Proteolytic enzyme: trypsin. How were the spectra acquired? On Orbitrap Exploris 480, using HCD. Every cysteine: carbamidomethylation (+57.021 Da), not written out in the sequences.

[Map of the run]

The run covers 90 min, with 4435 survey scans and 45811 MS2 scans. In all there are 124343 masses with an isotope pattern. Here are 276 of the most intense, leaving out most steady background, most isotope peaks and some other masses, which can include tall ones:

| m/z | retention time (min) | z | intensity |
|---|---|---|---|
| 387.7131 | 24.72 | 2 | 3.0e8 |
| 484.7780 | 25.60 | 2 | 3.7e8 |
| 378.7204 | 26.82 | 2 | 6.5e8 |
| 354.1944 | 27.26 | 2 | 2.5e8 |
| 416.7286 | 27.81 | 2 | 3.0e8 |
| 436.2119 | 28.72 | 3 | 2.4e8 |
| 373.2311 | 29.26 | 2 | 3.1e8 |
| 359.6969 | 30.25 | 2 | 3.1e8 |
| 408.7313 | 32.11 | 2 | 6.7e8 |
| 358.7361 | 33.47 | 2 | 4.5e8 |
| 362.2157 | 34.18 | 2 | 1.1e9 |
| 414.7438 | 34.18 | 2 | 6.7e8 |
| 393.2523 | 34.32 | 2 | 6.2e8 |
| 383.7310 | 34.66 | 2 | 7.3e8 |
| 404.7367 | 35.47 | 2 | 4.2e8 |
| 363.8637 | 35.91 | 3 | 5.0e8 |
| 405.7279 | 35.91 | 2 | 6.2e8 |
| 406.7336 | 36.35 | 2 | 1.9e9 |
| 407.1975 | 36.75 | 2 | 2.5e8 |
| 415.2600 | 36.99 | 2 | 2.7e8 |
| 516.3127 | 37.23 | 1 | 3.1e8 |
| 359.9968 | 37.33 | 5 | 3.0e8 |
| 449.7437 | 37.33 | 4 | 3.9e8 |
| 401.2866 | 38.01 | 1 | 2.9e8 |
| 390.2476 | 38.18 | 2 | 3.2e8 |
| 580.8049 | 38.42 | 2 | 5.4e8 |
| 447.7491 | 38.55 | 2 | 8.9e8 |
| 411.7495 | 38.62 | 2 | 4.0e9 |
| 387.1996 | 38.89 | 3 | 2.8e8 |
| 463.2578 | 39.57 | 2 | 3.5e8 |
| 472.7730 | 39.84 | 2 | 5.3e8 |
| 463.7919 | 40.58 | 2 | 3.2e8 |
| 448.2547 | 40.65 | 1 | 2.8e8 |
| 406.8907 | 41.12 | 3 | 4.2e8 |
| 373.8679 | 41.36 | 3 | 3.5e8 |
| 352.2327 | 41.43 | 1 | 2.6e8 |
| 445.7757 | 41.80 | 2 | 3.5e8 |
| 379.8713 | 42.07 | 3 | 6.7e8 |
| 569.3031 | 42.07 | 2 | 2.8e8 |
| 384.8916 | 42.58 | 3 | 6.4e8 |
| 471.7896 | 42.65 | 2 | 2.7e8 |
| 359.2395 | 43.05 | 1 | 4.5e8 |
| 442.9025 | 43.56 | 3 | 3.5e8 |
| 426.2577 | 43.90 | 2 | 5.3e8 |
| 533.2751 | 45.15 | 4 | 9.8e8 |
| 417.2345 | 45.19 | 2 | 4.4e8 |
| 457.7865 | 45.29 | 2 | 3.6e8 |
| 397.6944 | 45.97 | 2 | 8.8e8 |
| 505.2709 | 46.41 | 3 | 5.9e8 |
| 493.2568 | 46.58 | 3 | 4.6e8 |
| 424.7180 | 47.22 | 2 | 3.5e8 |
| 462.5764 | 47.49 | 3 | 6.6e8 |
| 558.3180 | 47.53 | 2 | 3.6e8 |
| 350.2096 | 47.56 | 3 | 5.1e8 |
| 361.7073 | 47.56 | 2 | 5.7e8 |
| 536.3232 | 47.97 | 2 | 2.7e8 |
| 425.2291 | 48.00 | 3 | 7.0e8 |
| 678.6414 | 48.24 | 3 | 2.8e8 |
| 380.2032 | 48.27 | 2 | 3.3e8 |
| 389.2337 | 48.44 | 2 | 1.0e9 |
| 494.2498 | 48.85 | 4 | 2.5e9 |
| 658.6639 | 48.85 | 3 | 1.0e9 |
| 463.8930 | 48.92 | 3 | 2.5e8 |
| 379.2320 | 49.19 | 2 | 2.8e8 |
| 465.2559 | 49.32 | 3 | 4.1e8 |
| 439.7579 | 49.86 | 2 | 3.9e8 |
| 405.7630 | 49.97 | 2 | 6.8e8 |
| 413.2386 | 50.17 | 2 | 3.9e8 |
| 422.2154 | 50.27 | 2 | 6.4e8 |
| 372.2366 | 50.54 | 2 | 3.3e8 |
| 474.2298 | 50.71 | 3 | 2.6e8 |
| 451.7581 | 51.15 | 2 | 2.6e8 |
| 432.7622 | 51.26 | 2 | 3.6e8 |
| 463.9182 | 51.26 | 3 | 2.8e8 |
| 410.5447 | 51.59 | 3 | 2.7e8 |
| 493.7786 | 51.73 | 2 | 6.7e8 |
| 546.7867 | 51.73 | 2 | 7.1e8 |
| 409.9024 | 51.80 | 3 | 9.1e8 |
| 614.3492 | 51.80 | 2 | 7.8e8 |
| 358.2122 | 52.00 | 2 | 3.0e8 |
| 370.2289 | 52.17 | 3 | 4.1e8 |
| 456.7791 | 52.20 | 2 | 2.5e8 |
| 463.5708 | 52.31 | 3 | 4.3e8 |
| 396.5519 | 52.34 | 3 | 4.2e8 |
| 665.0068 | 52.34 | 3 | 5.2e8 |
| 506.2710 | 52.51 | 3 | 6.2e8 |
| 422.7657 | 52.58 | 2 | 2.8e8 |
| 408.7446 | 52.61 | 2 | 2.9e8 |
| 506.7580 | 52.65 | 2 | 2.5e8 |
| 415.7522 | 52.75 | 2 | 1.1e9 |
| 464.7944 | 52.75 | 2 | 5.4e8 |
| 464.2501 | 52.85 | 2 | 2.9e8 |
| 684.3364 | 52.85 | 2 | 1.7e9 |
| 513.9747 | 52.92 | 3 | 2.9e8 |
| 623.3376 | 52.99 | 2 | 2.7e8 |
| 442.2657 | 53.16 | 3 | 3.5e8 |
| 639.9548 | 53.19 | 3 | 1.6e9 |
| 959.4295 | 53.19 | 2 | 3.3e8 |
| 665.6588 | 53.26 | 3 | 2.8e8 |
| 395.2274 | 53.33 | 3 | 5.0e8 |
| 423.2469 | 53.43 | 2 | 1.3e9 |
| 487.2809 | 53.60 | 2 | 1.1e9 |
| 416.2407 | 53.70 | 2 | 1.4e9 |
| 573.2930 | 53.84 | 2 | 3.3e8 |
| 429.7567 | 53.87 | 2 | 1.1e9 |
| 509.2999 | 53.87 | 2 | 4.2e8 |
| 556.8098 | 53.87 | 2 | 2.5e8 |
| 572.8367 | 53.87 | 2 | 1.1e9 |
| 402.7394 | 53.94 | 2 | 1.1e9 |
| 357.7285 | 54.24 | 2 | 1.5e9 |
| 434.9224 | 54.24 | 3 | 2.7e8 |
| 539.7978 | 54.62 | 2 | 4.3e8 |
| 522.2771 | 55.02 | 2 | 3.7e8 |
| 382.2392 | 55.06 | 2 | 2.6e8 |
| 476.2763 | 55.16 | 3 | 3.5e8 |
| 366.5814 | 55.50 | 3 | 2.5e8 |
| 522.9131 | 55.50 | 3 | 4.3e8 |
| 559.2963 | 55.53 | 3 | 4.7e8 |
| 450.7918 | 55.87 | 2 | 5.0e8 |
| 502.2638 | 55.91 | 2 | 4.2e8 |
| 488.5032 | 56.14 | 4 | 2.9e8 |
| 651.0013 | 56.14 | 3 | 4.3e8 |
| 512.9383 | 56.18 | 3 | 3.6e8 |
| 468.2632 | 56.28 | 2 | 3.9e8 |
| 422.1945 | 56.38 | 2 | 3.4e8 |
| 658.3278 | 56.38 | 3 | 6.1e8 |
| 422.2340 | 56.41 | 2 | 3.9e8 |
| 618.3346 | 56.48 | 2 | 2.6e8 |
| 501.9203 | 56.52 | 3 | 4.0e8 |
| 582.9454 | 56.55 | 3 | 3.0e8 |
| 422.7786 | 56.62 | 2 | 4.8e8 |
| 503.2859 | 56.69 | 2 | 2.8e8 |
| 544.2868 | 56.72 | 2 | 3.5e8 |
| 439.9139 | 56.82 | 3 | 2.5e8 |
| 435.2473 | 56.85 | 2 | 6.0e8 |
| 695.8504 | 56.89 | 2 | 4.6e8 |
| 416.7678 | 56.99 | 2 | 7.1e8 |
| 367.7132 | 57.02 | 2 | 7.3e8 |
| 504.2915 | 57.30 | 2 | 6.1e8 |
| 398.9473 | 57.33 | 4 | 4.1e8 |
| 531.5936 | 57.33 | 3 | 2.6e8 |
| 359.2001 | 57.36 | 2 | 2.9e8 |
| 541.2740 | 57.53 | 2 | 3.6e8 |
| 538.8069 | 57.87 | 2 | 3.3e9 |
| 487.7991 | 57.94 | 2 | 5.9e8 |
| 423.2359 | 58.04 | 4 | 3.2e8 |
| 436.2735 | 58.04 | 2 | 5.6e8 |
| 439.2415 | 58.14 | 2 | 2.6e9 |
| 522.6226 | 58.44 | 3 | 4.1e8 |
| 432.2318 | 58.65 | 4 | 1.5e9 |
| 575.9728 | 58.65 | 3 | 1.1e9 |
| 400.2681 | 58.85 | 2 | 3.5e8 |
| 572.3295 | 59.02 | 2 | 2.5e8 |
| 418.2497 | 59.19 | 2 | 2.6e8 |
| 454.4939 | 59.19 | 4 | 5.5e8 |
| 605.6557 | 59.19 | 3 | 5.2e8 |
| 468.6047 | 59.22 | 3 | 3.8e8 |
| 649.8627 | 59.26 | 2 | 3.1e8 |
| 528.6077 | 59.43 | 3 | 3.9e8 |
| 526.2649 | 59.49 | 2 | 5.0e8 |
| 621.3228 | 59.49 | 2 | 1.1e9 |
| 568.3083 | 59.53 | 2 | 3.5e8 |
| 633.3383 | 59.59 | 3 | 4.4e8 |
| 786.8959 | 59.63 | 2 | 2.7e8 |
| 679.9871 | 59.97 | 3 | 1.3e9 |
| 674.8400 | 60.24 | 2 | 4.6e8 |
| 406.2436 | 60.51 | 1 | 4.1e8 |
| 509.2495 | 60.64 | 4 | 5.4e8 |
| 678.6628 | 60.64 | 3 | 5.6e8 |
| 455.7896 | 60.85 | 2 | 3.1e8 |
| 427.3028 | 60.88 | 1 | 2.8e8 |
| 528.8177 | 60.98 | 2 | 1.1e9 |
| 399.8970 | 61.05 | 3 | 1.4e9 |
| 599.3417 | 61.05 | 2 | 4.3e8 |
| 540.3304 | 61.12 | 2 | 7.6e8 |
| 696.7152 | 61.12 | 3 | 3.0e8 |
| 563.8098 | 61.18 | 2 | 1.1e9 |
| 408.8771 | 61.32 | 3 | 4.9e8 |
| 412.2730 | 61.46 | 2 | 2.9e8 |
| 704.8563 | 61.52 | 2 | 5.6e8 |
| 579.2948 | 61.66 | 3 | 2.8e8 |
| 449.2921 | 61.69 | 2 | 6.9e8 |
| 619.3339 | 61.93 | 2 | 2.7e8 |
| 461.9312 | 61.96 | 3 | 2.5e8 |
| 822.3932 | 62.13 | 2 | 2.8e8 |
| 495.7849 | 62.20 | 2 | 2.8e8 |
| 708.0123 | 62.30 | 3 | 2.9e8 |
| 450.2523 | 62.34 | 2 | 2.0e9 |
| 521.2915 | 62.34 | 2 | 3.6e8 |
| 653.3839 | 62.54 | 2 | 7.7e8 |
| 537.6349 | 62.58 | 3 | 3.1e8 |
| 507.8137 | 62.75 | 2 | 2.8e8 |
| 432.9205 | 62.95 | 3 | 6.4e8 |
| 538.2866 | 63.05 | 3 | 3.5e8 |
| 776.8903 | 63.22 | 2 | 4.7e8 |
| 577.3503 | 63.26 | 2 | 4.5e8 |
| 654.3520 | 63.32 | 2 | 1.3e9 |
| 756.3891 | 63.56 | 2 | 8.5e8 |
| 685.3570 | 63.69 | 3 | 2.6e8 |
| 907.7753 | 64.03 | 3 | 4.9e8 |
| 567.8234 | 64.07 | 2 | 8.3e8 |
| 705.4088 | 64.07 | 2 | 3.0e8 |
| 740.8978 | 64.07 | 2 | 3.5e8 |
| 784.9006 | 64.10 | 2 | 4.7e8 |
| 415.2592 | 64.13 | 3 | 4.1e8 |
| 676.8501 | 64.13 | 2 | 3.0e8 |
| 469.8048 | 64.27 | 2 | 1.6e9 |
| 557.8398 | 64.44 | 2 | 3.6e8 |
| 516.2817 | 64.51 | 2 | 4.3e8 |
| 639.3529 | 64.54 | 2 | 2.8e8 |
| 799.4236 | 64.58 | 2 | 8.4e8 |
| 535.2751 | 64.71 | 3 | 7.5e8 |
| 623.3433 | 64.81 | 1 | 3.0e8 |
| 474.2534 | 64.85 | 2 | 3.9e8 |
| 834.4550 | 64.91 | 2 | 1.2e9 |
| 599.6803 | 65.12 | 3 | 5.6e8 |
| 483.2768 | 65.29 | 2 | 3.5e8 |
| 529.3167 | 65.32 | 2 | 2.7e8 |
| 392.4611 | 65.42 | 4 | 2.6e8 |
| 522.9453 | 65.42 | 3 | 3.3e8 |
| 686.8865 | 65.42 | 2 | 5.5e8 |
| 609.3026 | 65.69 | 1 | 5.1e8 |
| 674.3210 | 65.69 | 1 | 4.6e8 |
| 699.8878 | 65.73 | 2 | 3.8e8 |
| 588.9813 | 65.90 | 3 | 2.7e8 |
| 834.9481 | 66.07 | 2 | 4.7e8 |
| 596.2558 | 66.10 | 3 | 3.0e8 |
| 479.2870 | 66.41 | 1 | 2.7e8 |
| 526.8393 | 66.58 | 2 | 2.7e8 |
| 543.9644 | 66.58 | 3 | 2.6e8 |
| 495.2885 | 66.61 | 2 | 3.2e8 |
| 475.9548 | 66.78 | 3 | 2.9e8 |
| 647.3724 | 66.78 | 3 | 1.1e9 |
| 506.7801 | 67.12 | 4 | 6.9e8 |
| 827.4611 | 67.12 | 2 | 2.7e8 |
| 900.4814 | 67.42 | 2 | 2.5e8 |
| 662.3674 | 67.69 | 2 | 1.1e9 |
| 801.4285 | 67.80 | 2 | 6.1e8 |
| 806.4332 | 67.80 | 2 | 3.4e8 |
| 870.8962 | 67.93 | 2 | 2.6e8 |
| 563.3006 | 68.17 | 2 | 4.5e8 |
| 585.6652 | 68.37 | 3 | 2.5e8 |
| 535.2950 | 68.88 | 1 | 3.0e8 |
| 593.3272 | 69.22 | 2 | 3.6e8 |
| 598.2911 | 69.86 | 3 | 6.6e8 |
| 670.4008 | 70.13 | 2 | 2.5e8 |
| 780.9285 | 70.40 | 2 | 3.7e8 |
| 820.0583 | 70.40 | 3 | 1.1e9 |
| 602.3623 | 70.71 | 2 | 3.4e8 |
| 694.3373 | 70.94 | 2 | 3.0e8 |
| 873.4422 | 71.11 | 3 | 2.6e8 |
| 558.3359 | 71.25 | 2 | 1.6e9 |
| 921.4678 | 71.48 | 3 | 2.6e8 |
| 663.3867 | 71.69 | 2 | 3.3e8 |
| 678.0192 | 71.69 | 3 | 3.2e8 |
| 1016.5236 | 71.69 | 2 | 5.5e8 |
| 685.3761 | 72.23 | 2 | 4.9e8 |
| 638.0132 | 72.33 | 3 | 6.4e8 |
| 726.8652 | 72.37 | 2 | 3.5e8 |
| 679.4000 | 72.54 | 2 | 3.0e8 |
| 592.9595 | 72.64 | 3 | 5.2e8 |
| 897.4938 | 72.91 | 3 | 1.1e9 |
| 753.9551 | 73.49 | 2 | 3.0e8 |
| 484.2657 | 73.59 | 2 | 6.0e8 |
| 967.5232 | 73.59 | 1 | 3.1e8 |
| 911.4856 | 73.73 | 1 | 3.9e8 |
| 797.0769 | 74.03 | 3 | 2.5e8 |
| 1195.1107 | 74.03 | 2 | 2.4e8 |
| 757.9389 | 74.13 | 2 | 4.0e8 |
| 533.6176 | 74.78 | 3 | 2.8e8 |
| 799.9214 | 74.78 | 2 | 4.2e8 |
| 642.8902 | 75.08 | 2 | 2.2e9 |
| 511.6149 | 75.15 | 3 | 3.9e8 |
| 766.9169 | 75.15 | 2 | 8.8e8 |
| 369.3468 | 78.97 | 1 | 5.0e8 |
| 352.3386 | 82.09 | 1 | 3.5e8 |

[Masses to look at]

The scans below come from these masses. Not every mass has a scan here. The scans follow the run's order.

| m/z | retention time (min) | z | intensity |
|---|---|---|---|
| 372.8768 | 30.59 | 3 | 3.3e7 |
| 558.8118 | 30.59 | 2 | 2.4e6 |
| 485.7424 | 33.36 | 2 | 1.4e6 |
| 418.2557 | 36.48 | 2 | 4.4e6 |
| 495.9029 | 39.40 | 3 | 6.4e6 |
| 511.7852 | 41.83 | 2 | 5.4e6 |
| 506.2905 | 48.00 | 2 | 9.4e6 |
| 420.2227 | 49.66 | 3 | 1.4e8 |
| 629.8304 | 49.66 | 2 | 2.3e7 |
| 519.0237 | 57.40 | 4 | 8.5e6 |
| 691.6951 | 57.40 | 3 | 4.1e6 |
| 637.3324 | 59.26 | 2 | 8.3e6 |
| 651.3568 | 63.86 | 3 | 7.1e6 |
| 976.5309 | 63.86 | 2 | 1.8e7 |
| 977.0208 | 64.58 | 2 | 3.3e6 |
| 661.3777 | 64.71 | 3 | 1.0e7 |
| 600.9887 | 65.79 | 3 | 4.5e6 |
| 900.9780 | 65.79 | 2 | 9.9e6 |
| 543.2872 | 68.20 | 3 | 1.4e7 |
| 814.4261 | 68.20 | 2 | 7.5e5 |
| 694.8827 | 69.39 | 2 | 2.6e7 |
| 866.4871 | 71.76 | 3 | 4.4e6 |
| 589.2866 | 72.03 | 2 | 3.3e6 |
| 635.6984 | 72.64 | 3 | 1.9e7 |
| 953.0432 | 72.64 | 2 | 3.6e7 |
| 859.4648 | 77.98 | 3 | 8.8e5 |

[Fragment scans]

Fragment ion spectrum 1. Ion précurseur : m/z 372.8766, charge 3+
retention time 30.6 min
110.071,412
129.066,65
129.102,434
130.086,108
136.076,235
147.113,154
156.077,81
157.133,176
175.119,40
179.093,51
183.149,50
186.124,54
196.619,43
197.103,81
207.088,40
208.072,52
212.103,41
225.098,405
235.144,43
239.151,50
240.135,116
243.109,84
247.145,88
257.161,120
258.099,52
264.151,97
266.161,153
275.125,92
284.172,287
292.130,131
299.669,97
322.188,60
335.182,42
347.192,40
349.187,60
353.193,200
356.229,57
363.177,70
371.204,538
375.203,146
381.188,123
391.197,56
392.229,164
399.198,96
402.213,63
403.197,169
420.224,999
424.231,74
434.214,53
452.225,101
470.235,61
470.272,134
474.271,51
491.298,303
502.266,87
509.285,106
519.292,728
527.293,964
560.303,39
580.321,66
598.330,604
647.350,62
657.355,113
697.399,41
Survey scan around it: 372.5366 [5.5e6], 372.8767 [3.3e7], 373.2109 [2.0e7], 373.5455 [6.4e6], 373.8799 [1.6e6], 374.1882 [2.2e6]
Top hit: KGAYVAGVSHK (0.99)
Fragment ions:
- immonium H, 110.071
- internal GA, 129.066
- y1-H2O, 129.102
- y1-NH3, 130.086
- immonium Y, 136.076
- y1, 147.113
- b2, 186.124
- internal SH-CO, 197.103
- internal SH-H2O, 207.088
- internal SH, 225.098
- b3-H2O, 239.151
- b3-NH3, 240.135
- b3, 257.161
- y5++, 264.151
- y2-H2O, 266.161
- y2, 284.172
- internal GAY, 292.130
- y6++, 299.669
- y3-H2O, 353.193
- y3, 371.204
- internal GVSH, 381.188
- internal GAYV, 391.197
- a4, 392.229
- b4-H2O, 402.213
- b4-NH3, 403.197
- b4, 420.224
- y4, 470.272
- a5, 491.298
- b5-NH3, 502.266
- y5-H2O, 509.285
- b5, 519.292
- y5, 527.293
- y6-H2O, 580.321
- y6, 598.330
- b7, 647.350
- y7, 697.399

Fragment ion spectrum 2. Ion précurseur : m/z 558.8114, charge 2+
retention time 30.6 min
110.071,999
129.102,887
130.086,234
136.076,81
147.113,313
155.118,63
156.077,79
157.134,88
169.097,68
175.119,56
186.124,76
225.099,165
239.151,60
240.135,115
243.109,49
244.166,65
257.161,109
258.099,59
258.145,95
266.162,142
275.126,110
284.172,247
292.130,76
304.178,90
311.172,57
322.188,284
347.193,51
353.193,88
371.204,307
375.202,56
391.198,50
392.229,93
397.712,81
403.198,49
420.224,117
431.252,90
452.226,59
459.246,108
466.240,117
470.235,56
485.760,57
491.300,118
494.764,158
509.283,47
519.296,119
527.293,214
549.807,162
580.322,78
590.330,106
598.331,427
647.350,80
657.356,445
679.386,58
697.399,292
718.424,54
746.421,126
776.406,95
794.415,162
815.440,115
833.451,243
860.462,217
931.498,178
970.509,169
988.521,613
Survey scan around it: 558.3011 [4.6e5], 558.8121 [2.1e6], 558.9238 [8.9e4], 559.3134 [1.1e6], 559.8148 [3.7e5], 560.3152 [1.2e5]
Same neutral mass as scan 1, at another charge and at about the same time. The peaks in common include scan 1's b5, b7, y1, y2, y3, y5, y6 and y7.
Top hit: KGAYVAGVSHK (0.99)
Fragment ions:
- immonium H, 110.071
- y1-H2O, 129.102
- y1-NH3, 130.086
- immonium Y, 136.076
- y1, 147.113
- b2-NH3, 169.097
- b2, 186.124
- internal SH, 225.099
- b3-H2O, 239.151
- b3-NH3, 240.135
- b3, 257.161
- y2-H2O, 266.162
- y2, 284.172
- internal GAY, 292.130
- y3-H2O, 353.193
- y3, 371.204
- internal GAYV, 391.198
- a4, 392.229
- b4-NH3, 403.198
- b4, 420.224
- b10++, 485.760
- a5, 491.300
- y10++, 494.764
- y5-H2O, 509.283
- b5, 519.296
- y5, 527.293
- precursor-H2O++, 549.807
- y6-H2O, 580.322
- b6, 590.330
- y6, 598.331
- b7, 647.350
- y7-H2O, 679.386
- y7, 697.399
- a8, 718.424
- b8, 746.421
- b9-H2O, 815.440
- b9, 833.451
- y8, 860.462
- y9, 931.498
- b10, 970.509
- y10, 988.521

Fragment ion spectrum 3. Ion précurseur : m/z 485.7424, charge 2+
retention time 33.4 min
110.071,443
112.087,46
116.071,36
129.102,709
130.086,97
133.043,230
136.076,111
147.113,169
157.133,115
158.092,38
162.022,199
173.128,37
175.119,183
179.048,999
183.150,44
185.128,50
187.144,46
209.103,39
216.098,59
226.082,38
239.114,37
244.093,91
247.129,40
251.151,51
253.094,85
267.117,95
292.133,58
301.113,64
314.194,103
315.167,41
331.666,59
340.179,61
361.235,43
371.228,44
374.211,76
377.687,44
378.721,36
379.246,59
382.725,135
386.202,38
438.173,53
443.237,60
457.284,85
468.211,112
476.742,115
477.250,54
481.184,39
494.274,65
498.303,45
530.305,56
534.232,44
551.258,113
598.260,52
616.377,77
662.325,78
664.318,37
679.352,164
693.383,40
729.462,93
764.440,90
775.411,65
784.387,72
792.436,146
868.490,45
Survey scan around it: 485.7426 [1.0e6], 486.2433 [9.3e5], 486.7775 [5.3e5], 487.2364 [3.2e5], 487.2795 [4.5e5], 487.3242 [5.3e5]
Top hit: KLHDQGLC (0.95)
Fragment ions:
- immonium H, 110.071
- immonium C(cam), 133.043
- y1, 179.048
- y2, 292.133
- internal DQG, 301.113
- b6-NH3++, 331.666
- b6++, 340.179
- b3-H2O, 361.235
- b3, 379.246
- internal HDQG, 438.173
- precursor-H2O++, 476.742
- b4-NH3, 477.250
- b4, 494.274
- b6-NH3, 662.325
- b6, 679.352
- a7, 764.440
- b7-NH3, 775.411
- b7, 792.436

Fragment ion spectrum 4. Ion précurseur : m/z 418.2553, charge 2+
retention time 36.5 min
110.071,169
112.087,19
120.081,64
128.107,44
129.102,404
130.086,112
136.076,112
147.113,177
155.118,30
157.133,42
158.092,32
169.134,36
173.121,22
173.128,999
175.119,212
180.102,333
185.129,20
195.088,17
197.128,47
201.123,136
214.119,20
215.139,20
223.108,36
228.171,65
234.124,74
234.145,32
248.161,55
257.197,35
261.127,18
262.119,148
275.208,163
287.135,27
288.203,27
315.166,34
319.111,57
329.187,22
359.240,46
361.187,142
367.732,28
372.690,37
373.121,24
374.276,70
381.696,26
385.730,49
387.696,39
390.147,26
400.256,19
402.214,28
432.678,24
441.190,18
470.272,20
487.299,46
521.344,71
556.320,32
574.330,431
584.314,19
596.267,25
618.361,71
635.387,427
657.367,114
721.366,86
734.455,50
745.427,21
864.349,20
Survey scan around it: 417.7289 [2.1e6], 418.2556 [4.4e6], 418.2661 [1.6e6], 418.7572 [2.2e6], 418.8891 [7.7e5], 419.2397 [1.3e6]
Top hit: TVNFVKK (0.99)
Fragment ions:
- immonium F, 120.081
- y1-H2O, 129.102
- y1-NH3, 130.086
- y1, 147.113
- a2, 173.128
- b2, 201.123
- internal VN, 214.119
- internal VK, 228.171
- internal NF-CO, 234.124
- y2-H2O, 257.197
- internal NF, 262.119
- y2, 275.208
- b3, 315.166
- internal VNF, 361.187
- y6++, 367.732
- y3, 374.276
- y4, 521.344
- y5-NH3, 618.361
- y5, 635.387
- y6, 734.455

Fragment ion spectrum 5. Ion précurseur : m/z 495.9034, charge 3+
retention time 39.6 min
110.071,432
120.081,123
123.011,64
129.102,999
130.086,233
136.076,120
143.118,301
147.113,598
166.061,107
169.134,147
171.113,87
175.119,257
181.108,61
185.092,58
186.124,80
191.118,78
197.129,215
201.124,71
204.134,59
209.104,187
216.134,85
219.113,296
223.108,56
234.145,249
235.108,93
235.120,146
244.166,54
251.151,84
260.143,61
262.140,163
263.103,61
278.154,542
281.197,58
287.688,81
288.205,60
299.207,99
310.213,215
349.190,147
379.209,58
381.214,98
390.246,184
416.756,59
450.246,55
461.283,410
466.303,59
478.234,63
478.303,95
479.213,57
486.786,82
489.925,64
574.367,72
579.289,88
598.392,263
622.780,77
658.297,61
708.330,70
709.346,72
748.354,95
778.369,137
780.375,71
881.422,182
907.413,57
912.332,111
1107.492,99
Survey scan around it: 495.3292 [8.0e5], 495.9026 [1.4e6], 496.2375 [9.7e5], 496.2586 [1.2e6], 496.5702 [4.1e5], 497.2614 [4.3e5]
Top hit: no peptide assigned

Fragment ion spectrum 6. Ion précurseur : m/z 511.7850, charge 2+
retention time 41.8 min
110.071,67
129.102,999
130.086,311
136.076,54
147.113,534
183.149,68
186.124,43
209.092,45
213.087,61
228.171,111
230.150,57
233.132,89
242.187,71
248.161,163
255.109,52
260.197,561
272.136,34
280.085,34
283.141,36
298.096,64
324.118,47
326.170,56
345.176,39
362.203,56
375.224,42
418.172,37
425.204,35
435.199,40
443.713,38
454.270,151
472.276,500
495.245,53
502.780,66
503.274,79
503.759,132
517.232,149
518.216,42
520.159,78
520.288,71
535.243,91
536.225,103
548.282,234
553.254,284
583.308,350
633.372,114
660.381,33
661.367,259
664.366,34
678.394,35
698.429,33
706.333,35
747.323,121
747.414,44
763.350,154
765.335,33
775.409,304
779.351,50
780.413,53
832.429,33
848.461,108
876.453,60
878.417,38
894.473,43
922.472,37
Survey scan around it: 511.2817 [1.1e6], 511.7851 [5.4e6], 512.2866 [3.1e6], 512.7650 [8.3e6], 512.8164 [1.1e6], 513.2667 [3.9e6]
Top hit: DRYIINTK (0.99)
Fragment ions:
- y1-H2O, 129.102
- y1-NH3, 130.086
- immonium Y, 136.076
- y1, 147.113
- y2-H2O, 230.150
- y2, 248.161
- b2-NH3, 255.109
- b2, 272.136
- y3-NH3, 345.176
- y3, 362.203
- b3-NH3, 418.172
- b3, 435.199
- y7++, 454.270
- precursor-H2O++, 502.780
- precursor-NH3++, 503.274
- a4, 520.288
- b4, 548.282
- a5, 633.372
- b5, 661.367
- a6, 747.414
- b6, 775.409
- a7, 848.461
- b7, 876.453

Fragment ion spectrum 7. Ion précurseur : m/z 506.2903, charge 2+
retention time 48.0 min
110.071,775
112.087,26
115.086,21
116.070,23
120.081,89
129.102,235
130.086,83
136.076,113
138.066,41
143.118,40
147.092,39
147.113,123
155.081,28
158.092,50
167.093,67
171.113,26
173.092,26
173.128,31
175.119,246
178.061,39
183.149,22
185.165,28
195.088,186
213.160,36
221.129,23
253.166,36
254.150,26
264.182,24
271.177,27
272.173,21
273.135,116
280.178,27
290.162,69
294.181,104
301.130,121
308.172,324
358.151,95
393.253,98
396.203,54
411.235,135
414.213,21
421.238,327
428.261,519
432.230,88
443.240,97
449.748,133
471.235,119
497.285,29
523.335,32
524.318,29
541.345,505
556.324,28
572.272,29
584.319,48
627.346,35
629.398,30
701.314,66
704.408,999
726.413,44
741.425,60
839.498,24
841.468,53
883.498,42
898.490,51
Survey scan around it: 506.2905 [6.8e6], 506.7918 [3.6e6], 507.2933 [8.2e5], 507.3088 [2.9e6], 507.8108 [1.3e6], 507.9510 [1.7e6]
Top hit: LGHYLPGVR (0.99)
Fragment ions:
- immonium H, 110.071
- immonium R-NH3, 112.087
- immonium Y, 136.076
- a2, 143.118
- internal PG, 155.081
- y1-NH3, 158.092
- internal GH-CO, 167.093
- b2, 171.113
- y1, 175.119
- internal GH, 195.088
- internal PGV, 254.150
- y5++, 271.177
- internal HY-CO, 273.135
- a3, 280.178
- b3-H2O, 290.162
- internal HY, 301.130
- b3, 308.172
- internal GHY, 358.151
- y4-NH3, 411.235
- internal HYL, 414.213
- y7++, 421.238
- y4, 428.261
- a4, 443.240
- y8++, 449.748
- b4, 471.235
- precursor-H2O++, 497.285
- y5-NH3, 524.318
- y5, 541.345
- a5, 556.324
- b5, 584.319
- y6, 704.408
- y7, 841.468
- y8, 898.490

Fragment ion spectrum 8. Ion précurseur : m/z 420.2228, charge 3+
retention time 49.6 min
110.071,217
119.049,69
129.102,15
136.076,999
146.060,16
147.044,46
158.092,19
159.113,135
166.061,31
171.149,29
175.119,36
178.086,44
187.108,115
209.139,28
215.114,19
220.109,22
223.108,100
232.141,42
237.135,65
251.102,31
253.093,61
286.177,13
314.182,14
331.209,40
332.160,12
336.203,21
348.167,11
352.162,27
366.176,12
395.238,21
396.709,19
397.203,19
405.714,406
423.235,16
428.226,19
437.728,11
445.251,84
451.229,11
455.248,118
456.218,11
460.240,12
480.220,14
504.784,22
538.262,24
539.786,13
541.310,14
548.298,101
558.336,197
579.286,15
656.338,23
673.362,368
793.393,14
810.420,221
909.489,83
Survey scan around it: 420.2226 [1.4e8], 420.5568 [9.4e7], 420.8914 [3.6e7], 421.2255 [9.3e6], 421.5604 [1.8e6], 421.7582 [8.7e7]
Top hit: YSVVHDLNVGR (0.99)
Fragment ions:
- immonium H, 110.071
- immonium Y, 136.076
- y1-NH3, 158.092
- internal SV-CO, 159.113
- y1, 175.119
- internal SV, 187.108
- internal VH-CO, 209.139
- y2-NH3, 215.114
- a2, 223.108
- y2, 232.141
- internal VH, 237.135
- b2, 251.102
- internal HD, 253.093
- internal SVV, 286.177
- y3-NH3, 314.182
- y3, 331.209
- b3-H2O, 332.160
- internal VVH, 336.203
- internal VHD, 352.162
- internal HDL, 366.176
- y7-H2O++, 396.709
- y7-NH3++, 397.203
- y7++, 405.714
- internal SVVH, 423.235
- y4-NH3, 428.226
- y4, 445.251
- internal VVHD, 451.229
- y8++, 455.248
- b8-NH3++, 456.218
- internal HDLN, 480.220
- y9++, 504.784
- y10-NH3++, 539.786
- y5-NH3, 541.310
- y10++, 548.298
- y5, 558.336
- y6-NH3, 656.338
- y6, 673.362
- y7-NH3, 793.393
- y7, 810.420
- y8, 909.489

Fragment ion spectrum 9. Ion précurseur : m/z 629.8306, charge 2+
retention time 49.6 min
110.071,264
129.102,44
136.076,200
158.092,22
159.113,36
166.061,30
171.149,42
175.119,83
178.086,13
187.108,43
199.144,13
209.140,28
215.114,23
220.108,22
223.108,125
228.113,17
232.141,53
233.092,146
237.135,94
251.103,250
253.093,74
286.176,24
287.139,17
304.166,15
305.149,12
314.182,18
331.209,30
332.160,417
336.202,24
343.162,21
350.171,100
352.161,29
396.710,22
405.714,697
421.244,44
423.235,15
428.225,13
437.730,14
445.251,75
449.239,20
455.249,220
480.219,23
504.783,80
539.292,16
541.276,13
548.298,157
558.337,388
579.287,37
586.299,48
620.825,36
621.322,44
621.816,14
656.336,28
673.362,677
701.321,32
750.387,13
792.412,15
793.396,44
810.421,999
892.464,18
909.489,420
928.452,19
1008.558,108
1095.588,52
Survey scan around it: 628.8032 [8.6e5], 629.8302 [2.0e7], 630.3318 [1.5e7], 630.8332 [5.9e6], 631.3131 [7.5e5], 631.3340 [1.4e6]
Same neutral mass as scan 8, in a different charge state and at about the same time. Recurring here: scan 8's y5, y6, y7, y7++, y8, y8++, y9++ and y10++.
Top hit: YSVVHDLNVGR (0.99)
Fragment ions:
- immonium H, 110.071
- immonium Y, 136.076
- y1-NH3, 158.092
- internal SV-CO, 159.113
- internal VV-CO, 171.149
- y1, 175.119
- internal SV, 187.108
- internal VV, 199.144
- internal VH-CO, 209.140
- y2-NH3, 215.114
- a2, 223.108
- y2, 232.141
- b2-H2O, 233.092
- internal VH, 237.135
- b2, 251.103
- internal HD, 253.093
- internal SVV, 286.176
- y3-NH3, 314.182
- y3, 331.209
- b3-H2O, 332.160
- internal VVH, 336.202
- internal DLN, 343.162
- b3, 350.171
- internal VHD, 352.161
- y7-H2O++, 396.710
- y7++, 405.714
- a4, 421.244
- internal SVVH, 423.235
- y4-NH3, 428.225
- y4, 445.251
- b4, 449.239
- y8++, 455.249
- internal HDLN, 480.219
- y9++, 504.783
- y10-H2O++, 539.292
- y10++, 548.298
- y5, 558.337
- b5, 586.299
- precursor-H2O++, 620.825
- precursor-NH3++, 621.322
- y6-NH3, 656.336
- y6, 673.362
- b6, 701.321
- y7-H2O, 792.412
- y7-NH3, 793.396
- y7, 810.421
- y8-NH3, 892.464
- y8, 909.489
- b8, 928.452
- y9, 1008.558
- y10, 1095.588

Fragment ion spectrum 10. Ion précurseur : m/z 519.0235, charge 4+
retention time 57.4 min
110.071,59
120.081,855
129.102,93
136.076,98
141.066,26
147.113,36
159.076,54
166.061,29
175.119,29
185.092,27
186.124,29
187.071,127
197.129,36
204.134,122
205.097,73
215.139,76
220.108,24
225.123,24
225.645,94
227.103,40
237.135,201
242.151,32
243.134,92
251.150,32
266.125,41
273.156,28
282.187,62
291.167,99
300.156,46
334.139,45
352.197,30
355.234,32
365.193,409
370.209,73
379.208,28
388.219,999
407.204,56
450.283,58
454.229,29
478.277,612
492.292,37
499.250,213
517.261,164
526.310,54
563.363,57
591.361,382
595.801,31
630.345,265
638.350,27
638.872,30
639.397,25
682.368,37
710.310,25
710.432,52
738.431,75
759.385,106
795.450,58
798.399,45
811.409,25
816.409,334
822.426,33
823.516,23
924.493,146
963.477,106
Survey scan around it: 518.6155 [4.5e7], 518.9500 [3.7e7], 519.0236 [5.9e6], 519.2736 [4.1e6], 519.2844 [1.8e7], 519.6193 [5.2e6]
Top hit: LHEGDTGSPEVQIAILTHR (0.90)
Fragment ions:
- immonium H, 110.071
- y1, 175.119
- b2, 251.150
- a3, 352.197
- y4, 526.310
- y11++, 638.872
- y5, 639.397
- b7, 710.310
- y6, 710.432
- y7, 823.516
Probable second peptide in the scan: VHQIIFGELEPSGK, charge 3, m/z 518.62; its peaks: y1 147.113, y2 204.134, b2 237.135, y3 291.167, b3 365.193, y4 388.219, b4 478.277, y5 517.261, b5 591.361, y6 630.345, b6 738.431, y7 759.385, b7 795.450, y8 816.409, b8 924.493, y9 963.477

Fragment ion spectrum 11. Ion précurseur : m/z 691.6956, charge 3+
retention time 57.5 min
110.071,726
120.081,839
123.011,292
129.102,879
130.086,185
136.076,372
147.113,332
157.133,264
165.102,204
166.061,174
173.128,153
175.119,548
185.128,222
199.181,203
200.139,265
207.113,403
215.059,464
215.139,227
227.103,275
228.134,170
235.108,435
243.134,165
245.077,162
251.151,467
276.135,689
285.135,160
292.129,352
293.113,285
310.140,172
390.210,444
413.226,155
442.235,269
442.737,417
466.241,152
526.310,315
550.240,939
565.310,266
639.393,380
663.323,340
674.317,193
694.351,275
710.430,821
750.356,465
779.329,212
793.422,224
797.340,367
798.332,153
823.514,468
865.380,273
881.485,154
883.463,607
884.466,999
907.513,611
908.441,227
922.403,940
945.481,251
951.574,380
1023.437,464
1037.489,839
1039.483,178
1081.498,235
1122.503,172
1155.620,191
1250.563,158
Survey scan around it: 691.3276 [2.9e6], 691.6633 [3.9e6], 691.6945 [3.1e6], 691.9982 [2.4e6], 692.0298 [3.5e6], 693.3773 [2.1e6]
Same neutral mass as scan 10, in a different charge state and at about the same time. Recurring here: that scan's b2, y1, y4, y5, y6 and y7.
Top hit: LHEGDTGSPEVQIAILTHR (0.99)
Fragment ions:
- immonium H, 110.071
- y1, 175.119
- b2, 251.151
- y3, 413.226
- y4, 526.310
- y5, 639.393
- y6, 710.430
- b8-H2O, 779.329
- b8, 797.340
- y7, 823.514
- y8, 951.574
- b10, 1023.437
- b11, 1122.503
- b12, 1250.563

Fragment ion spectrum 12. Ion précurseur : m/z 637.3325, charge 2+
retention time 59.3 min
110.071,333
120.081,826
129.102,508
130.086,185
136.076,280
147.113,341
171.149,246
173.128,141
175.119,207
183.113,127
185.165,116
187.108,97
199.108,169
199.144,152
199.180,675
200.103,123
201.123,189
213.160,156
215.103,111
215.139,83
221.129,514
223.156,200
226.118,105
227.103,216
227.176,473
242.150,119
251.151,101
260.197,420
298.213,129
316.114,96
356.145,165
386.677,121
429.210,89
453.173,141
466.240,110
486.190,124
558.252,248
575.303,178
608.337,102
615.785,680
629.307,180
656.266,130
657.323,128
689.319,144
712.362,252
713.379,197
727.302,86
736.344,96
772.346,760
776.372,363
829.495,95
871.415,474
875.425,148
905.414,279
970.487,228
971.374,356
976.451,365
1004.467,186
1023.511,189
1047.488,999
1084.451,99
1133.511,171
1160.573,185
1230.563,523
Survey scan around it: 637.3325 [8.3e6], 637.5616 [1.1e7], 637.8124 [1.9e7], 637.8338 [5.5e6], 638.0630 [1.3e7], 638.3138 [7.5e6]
Top hit: ILAAEFYYQR (0.99)
Fragment ions:
- immonium F, 120.081
- immonium Y, 136.076
- y1, 175.119
- a2, 199.180
- b2, 227.176
- b3, 298.213
- y3, 466.240
- y4, 629.307
- y5, 776.372
- y6, 905.414
- y7, 976.451
- y8, 1047.488
- y9, 1160.573
Probable second peptide in the scan: NKGEEVDVVVTFPEEYHAEDLK, charge 4, m/z 637.56; its peaks: y1 147.113, y2 260.197, b4 429.210, b5 558.252, y5 575.303, b6 657.323, y6 712.362, b7 772.346, b8 871.415, y7 875.425, b9 970.487, y8 1004.467, y9 1133.511, y10 1230.563

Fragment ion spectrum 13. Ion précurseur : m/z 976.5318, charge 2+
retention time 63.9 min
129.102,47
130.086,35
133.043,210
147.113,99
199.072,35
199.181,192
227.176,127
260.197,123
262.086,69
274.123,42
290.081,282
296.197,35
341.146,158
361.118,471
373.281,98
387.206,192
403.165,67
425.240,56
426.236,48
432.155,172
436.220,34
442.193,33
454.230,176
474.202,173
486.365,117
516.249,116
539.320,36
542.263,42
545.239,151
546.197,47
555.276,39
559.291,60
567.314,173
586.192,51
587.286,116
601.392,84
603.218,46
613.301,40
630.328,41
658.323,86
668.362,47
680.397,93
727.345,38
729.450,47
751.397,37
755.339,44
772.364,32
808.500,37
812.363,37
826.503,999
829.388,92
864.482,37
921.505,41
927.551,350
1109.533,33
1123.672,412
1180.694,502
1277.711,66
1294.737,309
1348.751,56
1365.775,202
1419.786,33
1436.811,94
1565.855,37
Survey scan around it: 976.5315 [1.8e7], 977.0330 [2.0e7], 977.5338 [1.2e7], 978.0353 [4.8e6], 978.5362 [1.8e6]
Top hit: LICEAANGPVTPGADIILK (0.99)
Fragment ions:
- y1-H2O, 129.102
- y1-NH3, 130.086
- immonium C(cam), 133.043
- y1, 147.113
- a2, 199.181
- b2, 227.176
- y2, 260.197
- internal CE-CO, 262.086
- internal IC, 274.123
- internal CE, 290.081
- internal PGAD, 341.146
- internal CEA, 361.118
- y3, 373.281
- b3, 387.206
- internal ICE, 403.165
- internal CEAA, 432.155
- internal PGADI, 454.230
- internal ICEA, 474.202
- y4, 486.365
- b4, 516.249
- a5, 559.291
- internal PGADII, 567.314
- b5, 587.286
- y5, 601.392
- a6, 630.328
- b6, 658.323
- y7, 729.450
- b7-NH3, 755.339
- b7, 772.364
- y8-H2O, 808.500
- b8-NH3, 812.363
- y8, 826.503
- b8, 829.388
- y9, 927.551
- b11-NH3, 1109.533
- y11, 1123.672
- y12, 1180.694
- y13-NH3, 1277.711
- y13, 1294.737
- y14-NH3, 1348.751
- y14, 1365.775
- y15-NH3, 1419.786
- y15, 1436.811
- y16, 1565.855

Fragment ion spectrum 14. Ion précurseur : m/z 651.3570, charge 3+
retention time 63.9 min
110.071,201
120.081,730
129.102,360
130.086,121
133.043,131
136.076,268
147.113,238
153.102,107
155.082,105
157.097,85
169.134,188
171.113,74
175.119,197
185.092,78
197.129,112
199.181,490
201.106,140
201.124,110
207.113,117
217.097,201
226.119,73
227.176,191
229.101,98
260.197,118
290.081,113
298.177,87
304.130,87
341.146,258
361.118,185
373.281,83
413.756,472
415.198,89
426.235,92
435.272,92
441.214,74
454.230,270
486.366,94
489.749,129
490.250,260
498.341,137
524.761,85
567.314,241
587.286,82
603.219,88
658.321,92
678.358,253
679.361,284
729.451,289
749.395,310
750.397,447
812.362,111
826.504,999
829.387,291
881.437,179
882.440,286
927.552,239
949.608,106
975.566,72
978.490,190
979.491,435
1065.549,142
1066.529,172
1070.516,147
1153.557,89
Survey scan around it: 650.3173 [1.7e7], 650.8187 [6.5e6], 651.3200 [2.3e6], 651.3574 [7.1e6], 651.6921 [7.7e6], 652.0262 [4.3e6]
Same neutral mass as scan 13, at another charge and at about the same time. Recurring here: scan 13's b8, y1, y2, y3, y4, y7, y8 and y9.
Top hit: LICEAANGPVTPGADIILK (0.99)
Fragment ions:
- y1-H2O, 129.102
- y1-NH3, 130.086
- immonium C(cam), 133.043
- y1, 147.113
- a2, 199.181
- internal PGA, 226.119
- b2, 227.176
- y2, 260.197
- internal PVT, 298.177
- internal PGAD, 341.146
- internal CEA, 361.118
- y3, 373.281
- y8++, 413.756
- internal PGADI, 454.230
- y4, 486.366
- internal PGADII, 567.314
- b5, 587.286
- b6, 658.321
- y7, 729.451
- b8-NH3, 812.362
- y8, 826.504
- b8, 829.387
- y9, 927.552

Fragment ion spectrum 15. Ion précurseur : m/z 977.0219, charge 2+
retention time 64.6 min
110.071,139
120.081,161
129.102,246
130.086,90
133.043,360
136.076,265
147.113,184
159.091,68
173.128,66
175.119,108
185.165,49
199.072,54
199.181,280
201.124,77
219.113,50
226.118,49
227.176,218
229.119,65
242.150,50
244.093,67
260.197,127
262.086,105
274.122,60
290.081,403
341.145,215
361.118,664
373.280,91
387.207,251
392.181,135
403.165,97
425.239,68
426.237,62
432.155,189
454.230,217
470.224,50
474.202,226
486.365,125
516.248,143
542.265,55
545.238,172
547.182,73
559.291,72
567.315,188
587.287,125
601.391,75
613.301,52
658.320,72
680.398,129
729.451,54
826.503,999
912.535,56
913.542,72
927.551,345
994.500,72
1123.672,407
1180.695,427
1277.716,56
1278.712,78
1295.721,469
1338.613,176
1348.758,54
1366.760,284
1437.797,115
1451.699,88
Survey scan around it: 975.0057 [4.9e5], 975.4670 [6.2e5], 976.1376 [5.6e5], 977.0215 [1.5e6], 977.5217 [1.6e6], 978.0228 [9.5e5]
Relative to scan 14, this peptide measures about 0.98 Da heavier. The peaks in common include scan 14's b6, y1, y2, y3, y4, y7, y8 and y9.
Top hit: LICEAAN(deam)GPVTPGADIILK (0.99)
Fragment ions:
- y1-H2O, 129.102
- y1-NH3, 130.086
- immonium C(cam), 133.043
- y1, 147.113
- internal VT-CO, 173.128
- a2, 199.181
- internal VT, 201.124
- internal PGA, 226.118
- b2, 227.176
- internal DI, 229.119
- internal AN(deam)G, 244.093
- y2, 260.197
- internal CE-CO, 262.086
- internal IC, 274.122
- internal CE, 290.081
- internal AN(deam)GP, 341.145
- internal CEA, 361.118
- y3, 373.280
- b3, 387.207
- internal ICE, 403.165
- internal CEAA, 432.155
- internal PGADI, 454.230
- internal ICEA, 474.202
- y4, 486.365
- b4, 516.248
- a5, 559.291
- internal PGADII, 567.315
- b5, 587.287
- y5, 601.391
- b6, 658.320
- y7, 729.451
- y8, 826.503
- y9, 927.551
- y11, 1123.672
- y12, 1180.695
- y13-H2O, 1277.716
- y13-H2O isotope, 1278.712
- y13, 1295.721
- y14-H2O, 1348.758
- y14, 1366.760
- y15, 1437.797

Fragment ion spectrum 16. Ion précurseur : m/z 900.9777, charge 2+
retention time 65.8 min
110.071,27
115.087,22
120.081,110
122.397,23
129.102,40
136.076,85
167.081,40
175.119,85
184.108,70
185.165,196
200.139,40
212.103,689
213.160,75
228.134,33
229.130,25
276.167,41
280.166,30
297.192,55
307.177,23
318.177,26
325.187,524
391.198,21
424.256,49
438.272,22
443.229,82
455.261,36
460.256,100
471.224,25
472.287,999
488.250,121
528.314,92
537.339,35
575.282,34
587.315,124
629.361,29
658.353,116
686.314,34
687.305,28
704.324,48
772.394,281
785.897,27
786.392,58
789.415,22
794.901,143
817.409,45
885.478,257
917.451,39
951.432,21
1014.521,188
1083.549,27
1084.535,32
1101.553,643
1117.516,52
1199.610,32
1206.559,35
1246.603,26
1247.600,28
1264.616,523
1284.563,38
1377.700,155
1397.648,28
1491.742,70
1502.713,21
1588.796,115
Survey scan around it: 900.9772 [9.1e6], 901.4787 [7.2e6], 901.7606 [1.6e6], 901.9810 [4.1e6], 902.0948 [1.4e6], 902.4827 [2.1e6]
Top hit: VLPNLYSELNADPVTR (0.99)
Fragment ions:
- immonium Y, 136.076
- y1, 175.119
- internal PN-CO, 184.108
- a2, 185.165
- internal NL-CO, 200.139
- internal PN, 212.103
- b2, 213.160
- internal NL, 228.134
- y2, 276.167
- internal LPN, 325.187
- internal NLY, 391.198
- b4, 424.256
- internal LPNL, 438.272
- y4-NH3, 455.261
- y4, 472.287
- internal PNLY, 488.250
- b5, 537.339
- internal PNLYS, 575.282
- y5, 587.315
- y6, 658.353
- internal PNLYSE, 704.324
- y7, 772.394
- y14-H2O++, 785.897
- y14-NH3++, 786.392
- y14++, 794.901
- y8, 885.478
- y9, 1014.521
- y10-H2O, 1083.549
- y10-NH3, 1084.535
- y10, 1101.553
- y11-H2O, 1246.603
- y11-NH3, 1247.600
- y11, 1264.616
- y12, 1377.700
- y13, 1491.742
- y14, 1588.796
Probable second peptide in the scan: DAFPNDHPLYGGLVGTMCQTPLGNK, charge 3, m/z 901.43; its peaks: y3 318.177, y5 528.314, y6 629.361, y8 917.451, y11 1206.559, b12 1284.563, b13 1397.648

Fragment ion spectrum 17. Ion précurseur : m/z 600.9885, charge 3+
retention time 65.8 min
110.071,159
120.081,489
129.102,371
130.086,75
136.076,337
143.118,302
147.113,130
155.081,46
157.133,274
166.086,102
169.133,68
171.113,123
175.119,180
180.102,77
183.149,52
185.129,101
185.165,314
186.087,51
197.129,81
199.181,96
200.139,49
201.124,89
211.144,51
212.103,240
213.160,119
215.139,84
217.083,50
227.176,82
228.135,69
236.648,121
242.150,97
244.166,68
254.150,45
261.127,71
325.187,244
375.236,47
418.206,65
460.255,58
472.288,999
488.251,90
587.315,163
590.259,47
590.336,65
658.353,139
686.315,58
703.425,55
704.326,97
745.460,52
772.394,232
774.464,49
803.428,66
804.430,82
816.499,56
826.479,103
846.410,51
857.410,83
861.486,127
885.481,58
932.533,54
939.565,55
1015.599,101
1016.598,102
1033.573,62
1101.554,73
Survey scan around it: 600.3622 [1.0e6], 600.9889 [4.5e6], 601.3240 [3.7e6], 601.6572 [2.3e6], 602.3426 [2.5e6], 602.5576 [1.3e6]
The same neutral mass as scan 16, in a different charge state and at about the same time. The peaks in common include that scan's b2, y1, y4, y5, y6, y7, y8 and y10.
Top hit: VLPNLYSELNADPVTR (0.99)
Fragment ions:
- immonium Y, 136.076
- y1, 175.119
- a2, 185.165
- b2, 213.160
- y4-NH3++, 228.135
- y4++, 236.648
- internal LPN, 325.187
- y3, 375.236
- y4, 472.288
- internal PNLY, 488.251
- y5, 587.315
- y6, 658.353
- internal PNLYSE, 704.326
- y7, 772.394
- y8, 885.481
- y10, 1101.554

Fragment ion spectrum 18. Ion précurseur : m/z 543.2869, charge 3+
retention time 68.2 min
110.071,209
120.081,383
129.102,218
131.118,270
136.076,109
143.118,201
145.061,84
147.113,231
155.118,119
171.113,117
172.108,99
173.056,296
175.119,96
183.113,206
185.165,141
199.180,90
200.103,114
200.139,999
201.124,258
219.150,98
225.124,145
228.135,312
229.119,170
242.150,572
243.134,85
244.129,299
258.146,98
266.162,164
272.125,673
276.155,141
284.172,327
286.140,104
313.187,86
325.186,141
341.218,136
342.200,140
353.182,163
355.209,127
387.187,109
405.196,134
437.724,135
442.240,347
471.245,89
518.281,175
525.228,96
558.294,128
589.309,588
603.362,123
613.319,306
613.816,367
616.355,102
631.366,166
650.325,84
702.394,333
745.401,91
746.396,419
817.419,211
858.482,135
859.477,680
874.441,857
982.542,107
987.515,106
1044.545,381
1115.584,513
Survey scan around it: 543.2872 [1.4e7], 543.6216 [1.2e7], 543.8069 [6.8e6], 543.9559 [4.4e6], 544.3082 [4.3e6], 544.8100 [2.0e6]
Top hit: DGVLQAGLGDIFSAHK (0.99)
Fragment ions:
- immonium H, 110.071
- immonium F, 120.081
- y1-H2O, 129.102
- internal GL-CO, 143.118
- a2, 145.061
- y1, 147.113
- internal GL, 171.113
- internal QA-CO, 172.108
- b2, 173.056
- internal QA, 200.103
- internal DI-CO, 201.124
- internal GLG, 228.135
- internal DI, 229.119
- internal LQ, 242.150
- a3, 244.129
- y2-H2O, 266.162
- b3, 272.125
- y2, 284.172
- internal LGD, 286.140
- internal LQA, 313.187
- internal VLQ, 341.218
- y3, 355.209
- y8++, 437.724
- y4, 442.240
- y11++, 558.294
- y5, 589.309
- y12-H2O++, 613.319
- y12-NH3++, 613.816
- y6, 702.394
- y7, 817.419
- y8, 874.441
- y10, 1044.545
- y11, 1115.584

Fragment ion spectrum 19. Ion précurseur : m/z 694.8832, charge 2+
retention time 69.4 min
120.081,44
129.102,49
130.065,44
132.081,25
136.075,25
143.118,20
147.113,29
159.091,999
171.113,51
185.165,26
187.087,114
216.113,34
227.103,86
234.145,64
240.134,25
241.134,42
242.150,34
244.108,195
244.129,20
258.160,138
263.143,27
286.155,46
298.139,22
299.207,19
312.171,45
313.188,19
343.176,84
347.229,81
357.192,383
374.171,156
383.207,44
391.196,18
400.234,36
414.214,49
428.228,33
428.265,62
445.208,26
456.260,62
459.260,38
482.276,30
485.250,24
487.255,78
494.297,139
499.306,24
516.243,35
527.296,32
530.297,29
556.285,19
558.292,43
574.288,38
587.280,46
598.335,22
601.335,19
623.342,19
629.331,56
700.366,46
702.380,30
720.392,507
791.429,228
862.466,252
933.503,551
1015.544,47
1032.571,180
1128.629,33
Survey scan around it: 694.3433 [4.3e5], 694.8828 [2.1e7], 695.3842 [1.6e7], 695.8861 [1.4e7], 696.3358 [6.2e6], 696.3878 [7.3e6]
Top hit: LGWVAAAPEFLSK (0.99)
Fragment ions:
- immonium F, 120.081
- y1-H2O, 129.102
- a2, 143.118
- y1, 147.113
- immonium W, 159.091
- b2, 171.113
- internal GW-CO, 216.113
- internal PE, 227.103
- y2, 234.145
- internal AAP, 240.134
- internal VAA, 242.150
- internal GW, 244.108
- internal WV-CO, 258.160
- internal WV, 286.155
- internal APE, 298.139
- internal VAAA, 313.188
- internal GWV, 343.176
- y3, 347.229
- b3, 357.192
- internal PEF, 374.171
- internal GWVA, 414.214
- internal WVAA, 428.228
- a4, 428.265
- internal APEF, 445.208
- b4, 456.260
- internal PEFL, 487.255
- y4, 494.297
- a5, 499.306
- b5, 527.296
- internal PEFLS, 574.288
- b6, 598.335
- y5, 623.342
- y12-H2O++, 629.331
- y6-H2O, 702.380
- y6, 720.392
- y7, 791.429
- y8, 862.466
- y9, 933.503
- y10-NH3, 1015.544
- y10, 1032.571

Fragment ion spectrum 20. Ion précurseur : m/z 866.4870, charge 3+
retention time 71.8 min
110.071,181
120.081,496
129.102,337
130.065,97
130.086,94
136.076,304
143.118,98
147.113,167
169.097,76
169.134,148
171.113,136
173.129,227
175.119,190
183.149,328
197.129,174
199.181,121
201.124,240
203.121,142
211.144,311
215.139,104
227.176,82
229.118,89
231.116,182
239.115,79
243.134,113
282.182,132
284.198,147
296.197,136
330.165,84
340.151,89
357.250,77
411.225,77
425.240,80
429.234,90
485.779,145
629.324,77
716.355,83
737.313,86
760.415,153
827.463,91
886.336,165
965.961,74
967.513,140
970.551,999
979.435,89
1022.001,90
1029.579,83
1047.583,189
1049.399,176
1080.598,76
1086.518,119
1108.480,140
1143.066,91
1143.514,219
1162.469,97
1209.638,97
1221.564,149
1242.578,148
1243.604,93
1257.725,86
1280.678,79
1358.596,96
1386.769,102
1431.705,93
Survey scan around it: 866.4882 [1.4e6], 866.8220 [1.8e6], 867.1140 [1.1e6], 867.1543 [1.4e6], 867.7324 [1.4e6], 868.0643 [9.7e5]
Top hit: VAIITDHPVTPIEQLPLCAALVAR (0.90)
Fragment ions:
- immonium H, 110.071
- a2, 143.118
- b2, 171.113
- y1, 175.119
- b3, 284.198
- internal ITD, 330.165
- y9++, 485.779
- y7, 760.415
- y9, 970.551
- b10-H2O, 1029.579
- b10, 1047.583
- b12, 1257.725
- b13, 1386.769
Probable second peptide in the scan: MVAPIIEELADEM(ox)AGK, charge 2, m/z 866.93; its peaks: y1 147.113, b2 231.116, y7 737.313, y9 979.435, y10 1108.480, y11 1221.564, y13 1431.705

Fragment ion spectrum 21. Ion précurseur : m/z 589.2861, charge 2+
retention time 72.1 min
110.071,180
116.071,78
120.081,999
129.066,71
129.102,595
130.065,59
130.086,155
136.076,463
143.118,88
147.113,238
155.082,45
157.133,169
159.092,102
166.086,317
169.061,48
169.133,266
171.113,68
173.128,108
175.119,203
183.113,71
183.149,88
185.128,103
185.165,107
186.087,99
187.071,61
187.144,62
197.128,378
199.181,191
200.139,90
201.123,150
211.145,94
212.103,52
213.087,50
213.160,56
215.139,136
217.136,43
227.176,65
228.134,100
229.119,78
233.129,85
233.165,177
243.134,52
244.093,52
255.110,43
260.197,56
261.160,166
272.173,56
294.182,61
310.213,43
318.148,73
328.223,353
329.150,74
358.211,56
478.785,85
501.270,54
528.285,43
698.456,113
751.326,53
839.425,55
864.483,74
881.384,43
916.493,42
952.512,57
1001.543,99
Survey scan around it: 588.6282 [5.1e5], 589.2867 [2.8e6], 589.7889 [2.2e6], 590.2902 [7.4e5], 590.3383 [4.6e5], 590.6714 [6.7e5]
Top hit: GQGPTWANSLF (0.40); other (0.60)
Fragment ions:
- immonium F, 120.081
- immonium W, 159.092
- y1, 166.086
- b2-NH3, 169.061
- b2, 186.087
- y2-H2O, 261.160
- b9-H2O, 881.384

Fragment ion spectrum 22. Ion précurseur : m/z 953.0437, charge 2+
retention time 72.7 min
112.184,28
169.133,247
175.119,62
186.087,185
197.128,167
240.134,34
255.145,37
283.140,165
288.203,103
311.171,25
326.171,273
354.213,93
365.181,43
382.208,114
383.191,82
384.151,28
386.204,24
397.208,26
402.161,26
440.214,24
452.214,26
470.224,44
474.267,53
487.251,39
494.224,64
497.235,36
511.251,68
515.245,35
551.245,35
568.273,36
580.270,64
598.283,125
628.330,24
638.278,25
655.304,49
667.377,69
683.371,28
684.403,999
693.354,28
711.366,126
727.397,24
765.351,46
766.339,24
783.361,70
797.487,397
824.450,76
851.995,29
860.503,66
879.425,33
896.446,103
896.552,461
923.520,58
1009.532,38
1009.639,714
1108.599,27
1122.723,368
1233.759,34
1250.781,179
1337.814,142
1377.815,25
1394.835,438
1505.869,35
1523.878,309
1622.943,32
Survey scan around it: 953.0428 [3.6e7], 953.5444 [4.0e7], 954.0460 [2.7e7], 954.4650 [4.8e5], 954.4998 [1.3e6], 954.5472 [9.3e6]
Top hit: ANPVEGSQIIVIPLGELR (0.99)
Fragment ions:
- internal PV-CO, 169.133
- y1, 175.119
- b2, 186.087
- internal PV, 197.128
- a3, 255.145
- b3, 283.140
- y2, 288.203
- internal NPV, 311.171
- internal PVE, 326.171
- a4, 354.213
- b4-NH3, 365.181
- b4, 382.208
- internal PVEG, 383.191
- internal GSQI, 386.204
- internal PLGE, 397.208
- internal EGSQ, 402.161
- internal NPVE, 440.214
- internal PVEGS, 470.224
- y4, 474.267
- b5-NH3, 494.224
- b5, 511.251
- b6-NH3, 551.245
- b6, 568.273
- internal PVEGSQ, 598.283
- b7-NH3, 638.278
- b7, 655.304
- y6-NH3, 667.377
- y6, 684.403
- b8-H2O, 765.351
- b8-NH3, 766.339
- b8, 783.361
- y7, 797.487
- y16-NH3++, 851.995
- y16++, 860.503
- b9-NH3, 879.425
- b9, 896.446
- y8, 896.552
- b10, 1009.532
- y9, 1009.639
- b11, 1108.599
- y10, 1122.723
- y11-NH3, 1233.759
- y11, 1250.781
- y12, 1337.814
- y13-NH3, 1377.815
- y13, 1394.835
- y14-H2O, 1505.869
- y14, 1523.878
- y15, 1622.943

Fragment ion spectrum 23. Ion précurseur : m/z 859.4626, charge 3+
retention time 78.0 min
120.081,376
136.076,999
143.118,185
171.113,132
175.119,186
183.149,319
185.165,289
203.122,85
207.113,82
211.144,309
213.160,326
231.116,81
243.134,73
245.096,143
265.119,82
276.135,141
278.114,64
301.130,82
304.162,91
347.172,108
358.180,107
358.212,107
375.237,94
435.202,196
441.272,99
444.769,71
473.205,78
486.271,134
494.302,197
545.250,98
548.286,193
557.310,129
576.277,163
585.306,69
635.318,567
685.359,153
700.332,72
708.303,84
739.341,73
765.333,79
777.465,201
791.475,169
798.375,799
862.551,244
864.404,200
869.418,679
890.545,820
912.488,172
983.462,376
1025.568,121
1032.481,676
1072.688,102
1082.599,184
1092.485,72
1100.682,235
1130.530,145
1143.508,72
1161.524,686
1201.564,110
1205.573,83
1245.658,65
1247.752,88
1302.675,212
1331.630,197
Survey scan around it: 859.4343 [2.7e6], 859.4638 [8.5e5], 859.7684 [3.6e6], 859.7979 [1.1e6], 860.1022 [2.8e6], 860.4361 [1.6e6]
Top hit: VPDRVPLIPIFQAFPFYHYGVT (0.90)
Fragment ions:
- immonium F, 120.081
- immonium Y, 136.076
- internal FQA, 347.172
- internal PIF, 358.212
- internal PIFQ, 486.271
- b9++, 494.302
- internal PFYH, 545.250
- internal PIFQA, 557.310
- y5, 576.277
- y6, 739.341
- internal PFYHYG, 765.333
- b7, 777.465
- a8, 862.551
- b8, 890.545
- y8, 983.462
- a10, 1072.688
- b10, 1100.682
- y9, 1130.530
- y10, 1201.564
- b11, 1247.752

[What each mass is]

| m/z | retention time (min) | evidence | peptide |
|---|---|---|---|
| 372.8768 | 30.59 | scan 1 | KGAYVAGVSHK |
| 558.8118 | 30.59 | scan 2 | KGAYVAGVSHK |
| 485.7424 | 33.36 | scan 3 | KLHDQGLC |
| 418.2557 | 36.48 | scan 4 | TVNFVKK |
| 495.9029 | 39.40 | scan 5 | unknown |
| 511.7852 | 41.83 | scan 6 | DRYIINTK |
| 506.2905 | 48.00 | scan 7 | LGHYLPGVR |
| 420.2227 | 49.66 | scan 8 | YSVVHDLNVGR |
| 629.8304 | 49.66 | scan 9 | YSVVHDLNVGR |
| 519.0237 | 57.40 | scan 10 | LHEGDTGSPEVQIAILTHR |
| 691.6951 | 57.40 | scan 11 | LHEGDTGSPEVQIAILTHR |
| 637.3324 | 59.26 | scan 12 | ILAAEFYYQR |
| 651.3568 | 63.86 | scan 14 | LICEAANGPVTPGADIILK |
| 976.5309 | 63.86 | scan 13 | LICEAANGPVTPGADIILK |
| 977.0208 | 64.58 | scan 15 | LICEAAN(deam)GPVTPGADIILK |
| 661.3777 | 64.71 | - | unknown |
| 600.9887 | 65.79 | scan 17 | VLPNLYSELNADPVTR |
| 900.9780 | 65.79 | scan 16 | VLPNLYSELNADPVTR |
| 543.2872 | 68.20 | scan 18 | DGVLQAGLGDIFSAHK |
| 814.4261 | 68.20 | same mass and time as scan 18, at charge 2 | DGVLQAGLGDIFSAHK |
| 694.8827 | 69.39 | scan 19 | LGWVAAAPEFLSK |
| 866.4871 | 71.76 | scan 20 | VAIITDHPVTPIEQLPLCAALVAR |
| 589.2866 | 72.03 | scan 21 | GQGPTWANSLF (only a guess) |
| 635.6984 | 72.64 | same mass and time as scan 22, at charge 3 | ANPVEGSQIIVIPLGELR |
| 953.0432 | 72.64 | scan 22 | ANPVEGSQIIVIPLGELR |
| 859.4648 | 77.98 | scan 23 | VPDRVPLIPIFQAFPFYHYGVT |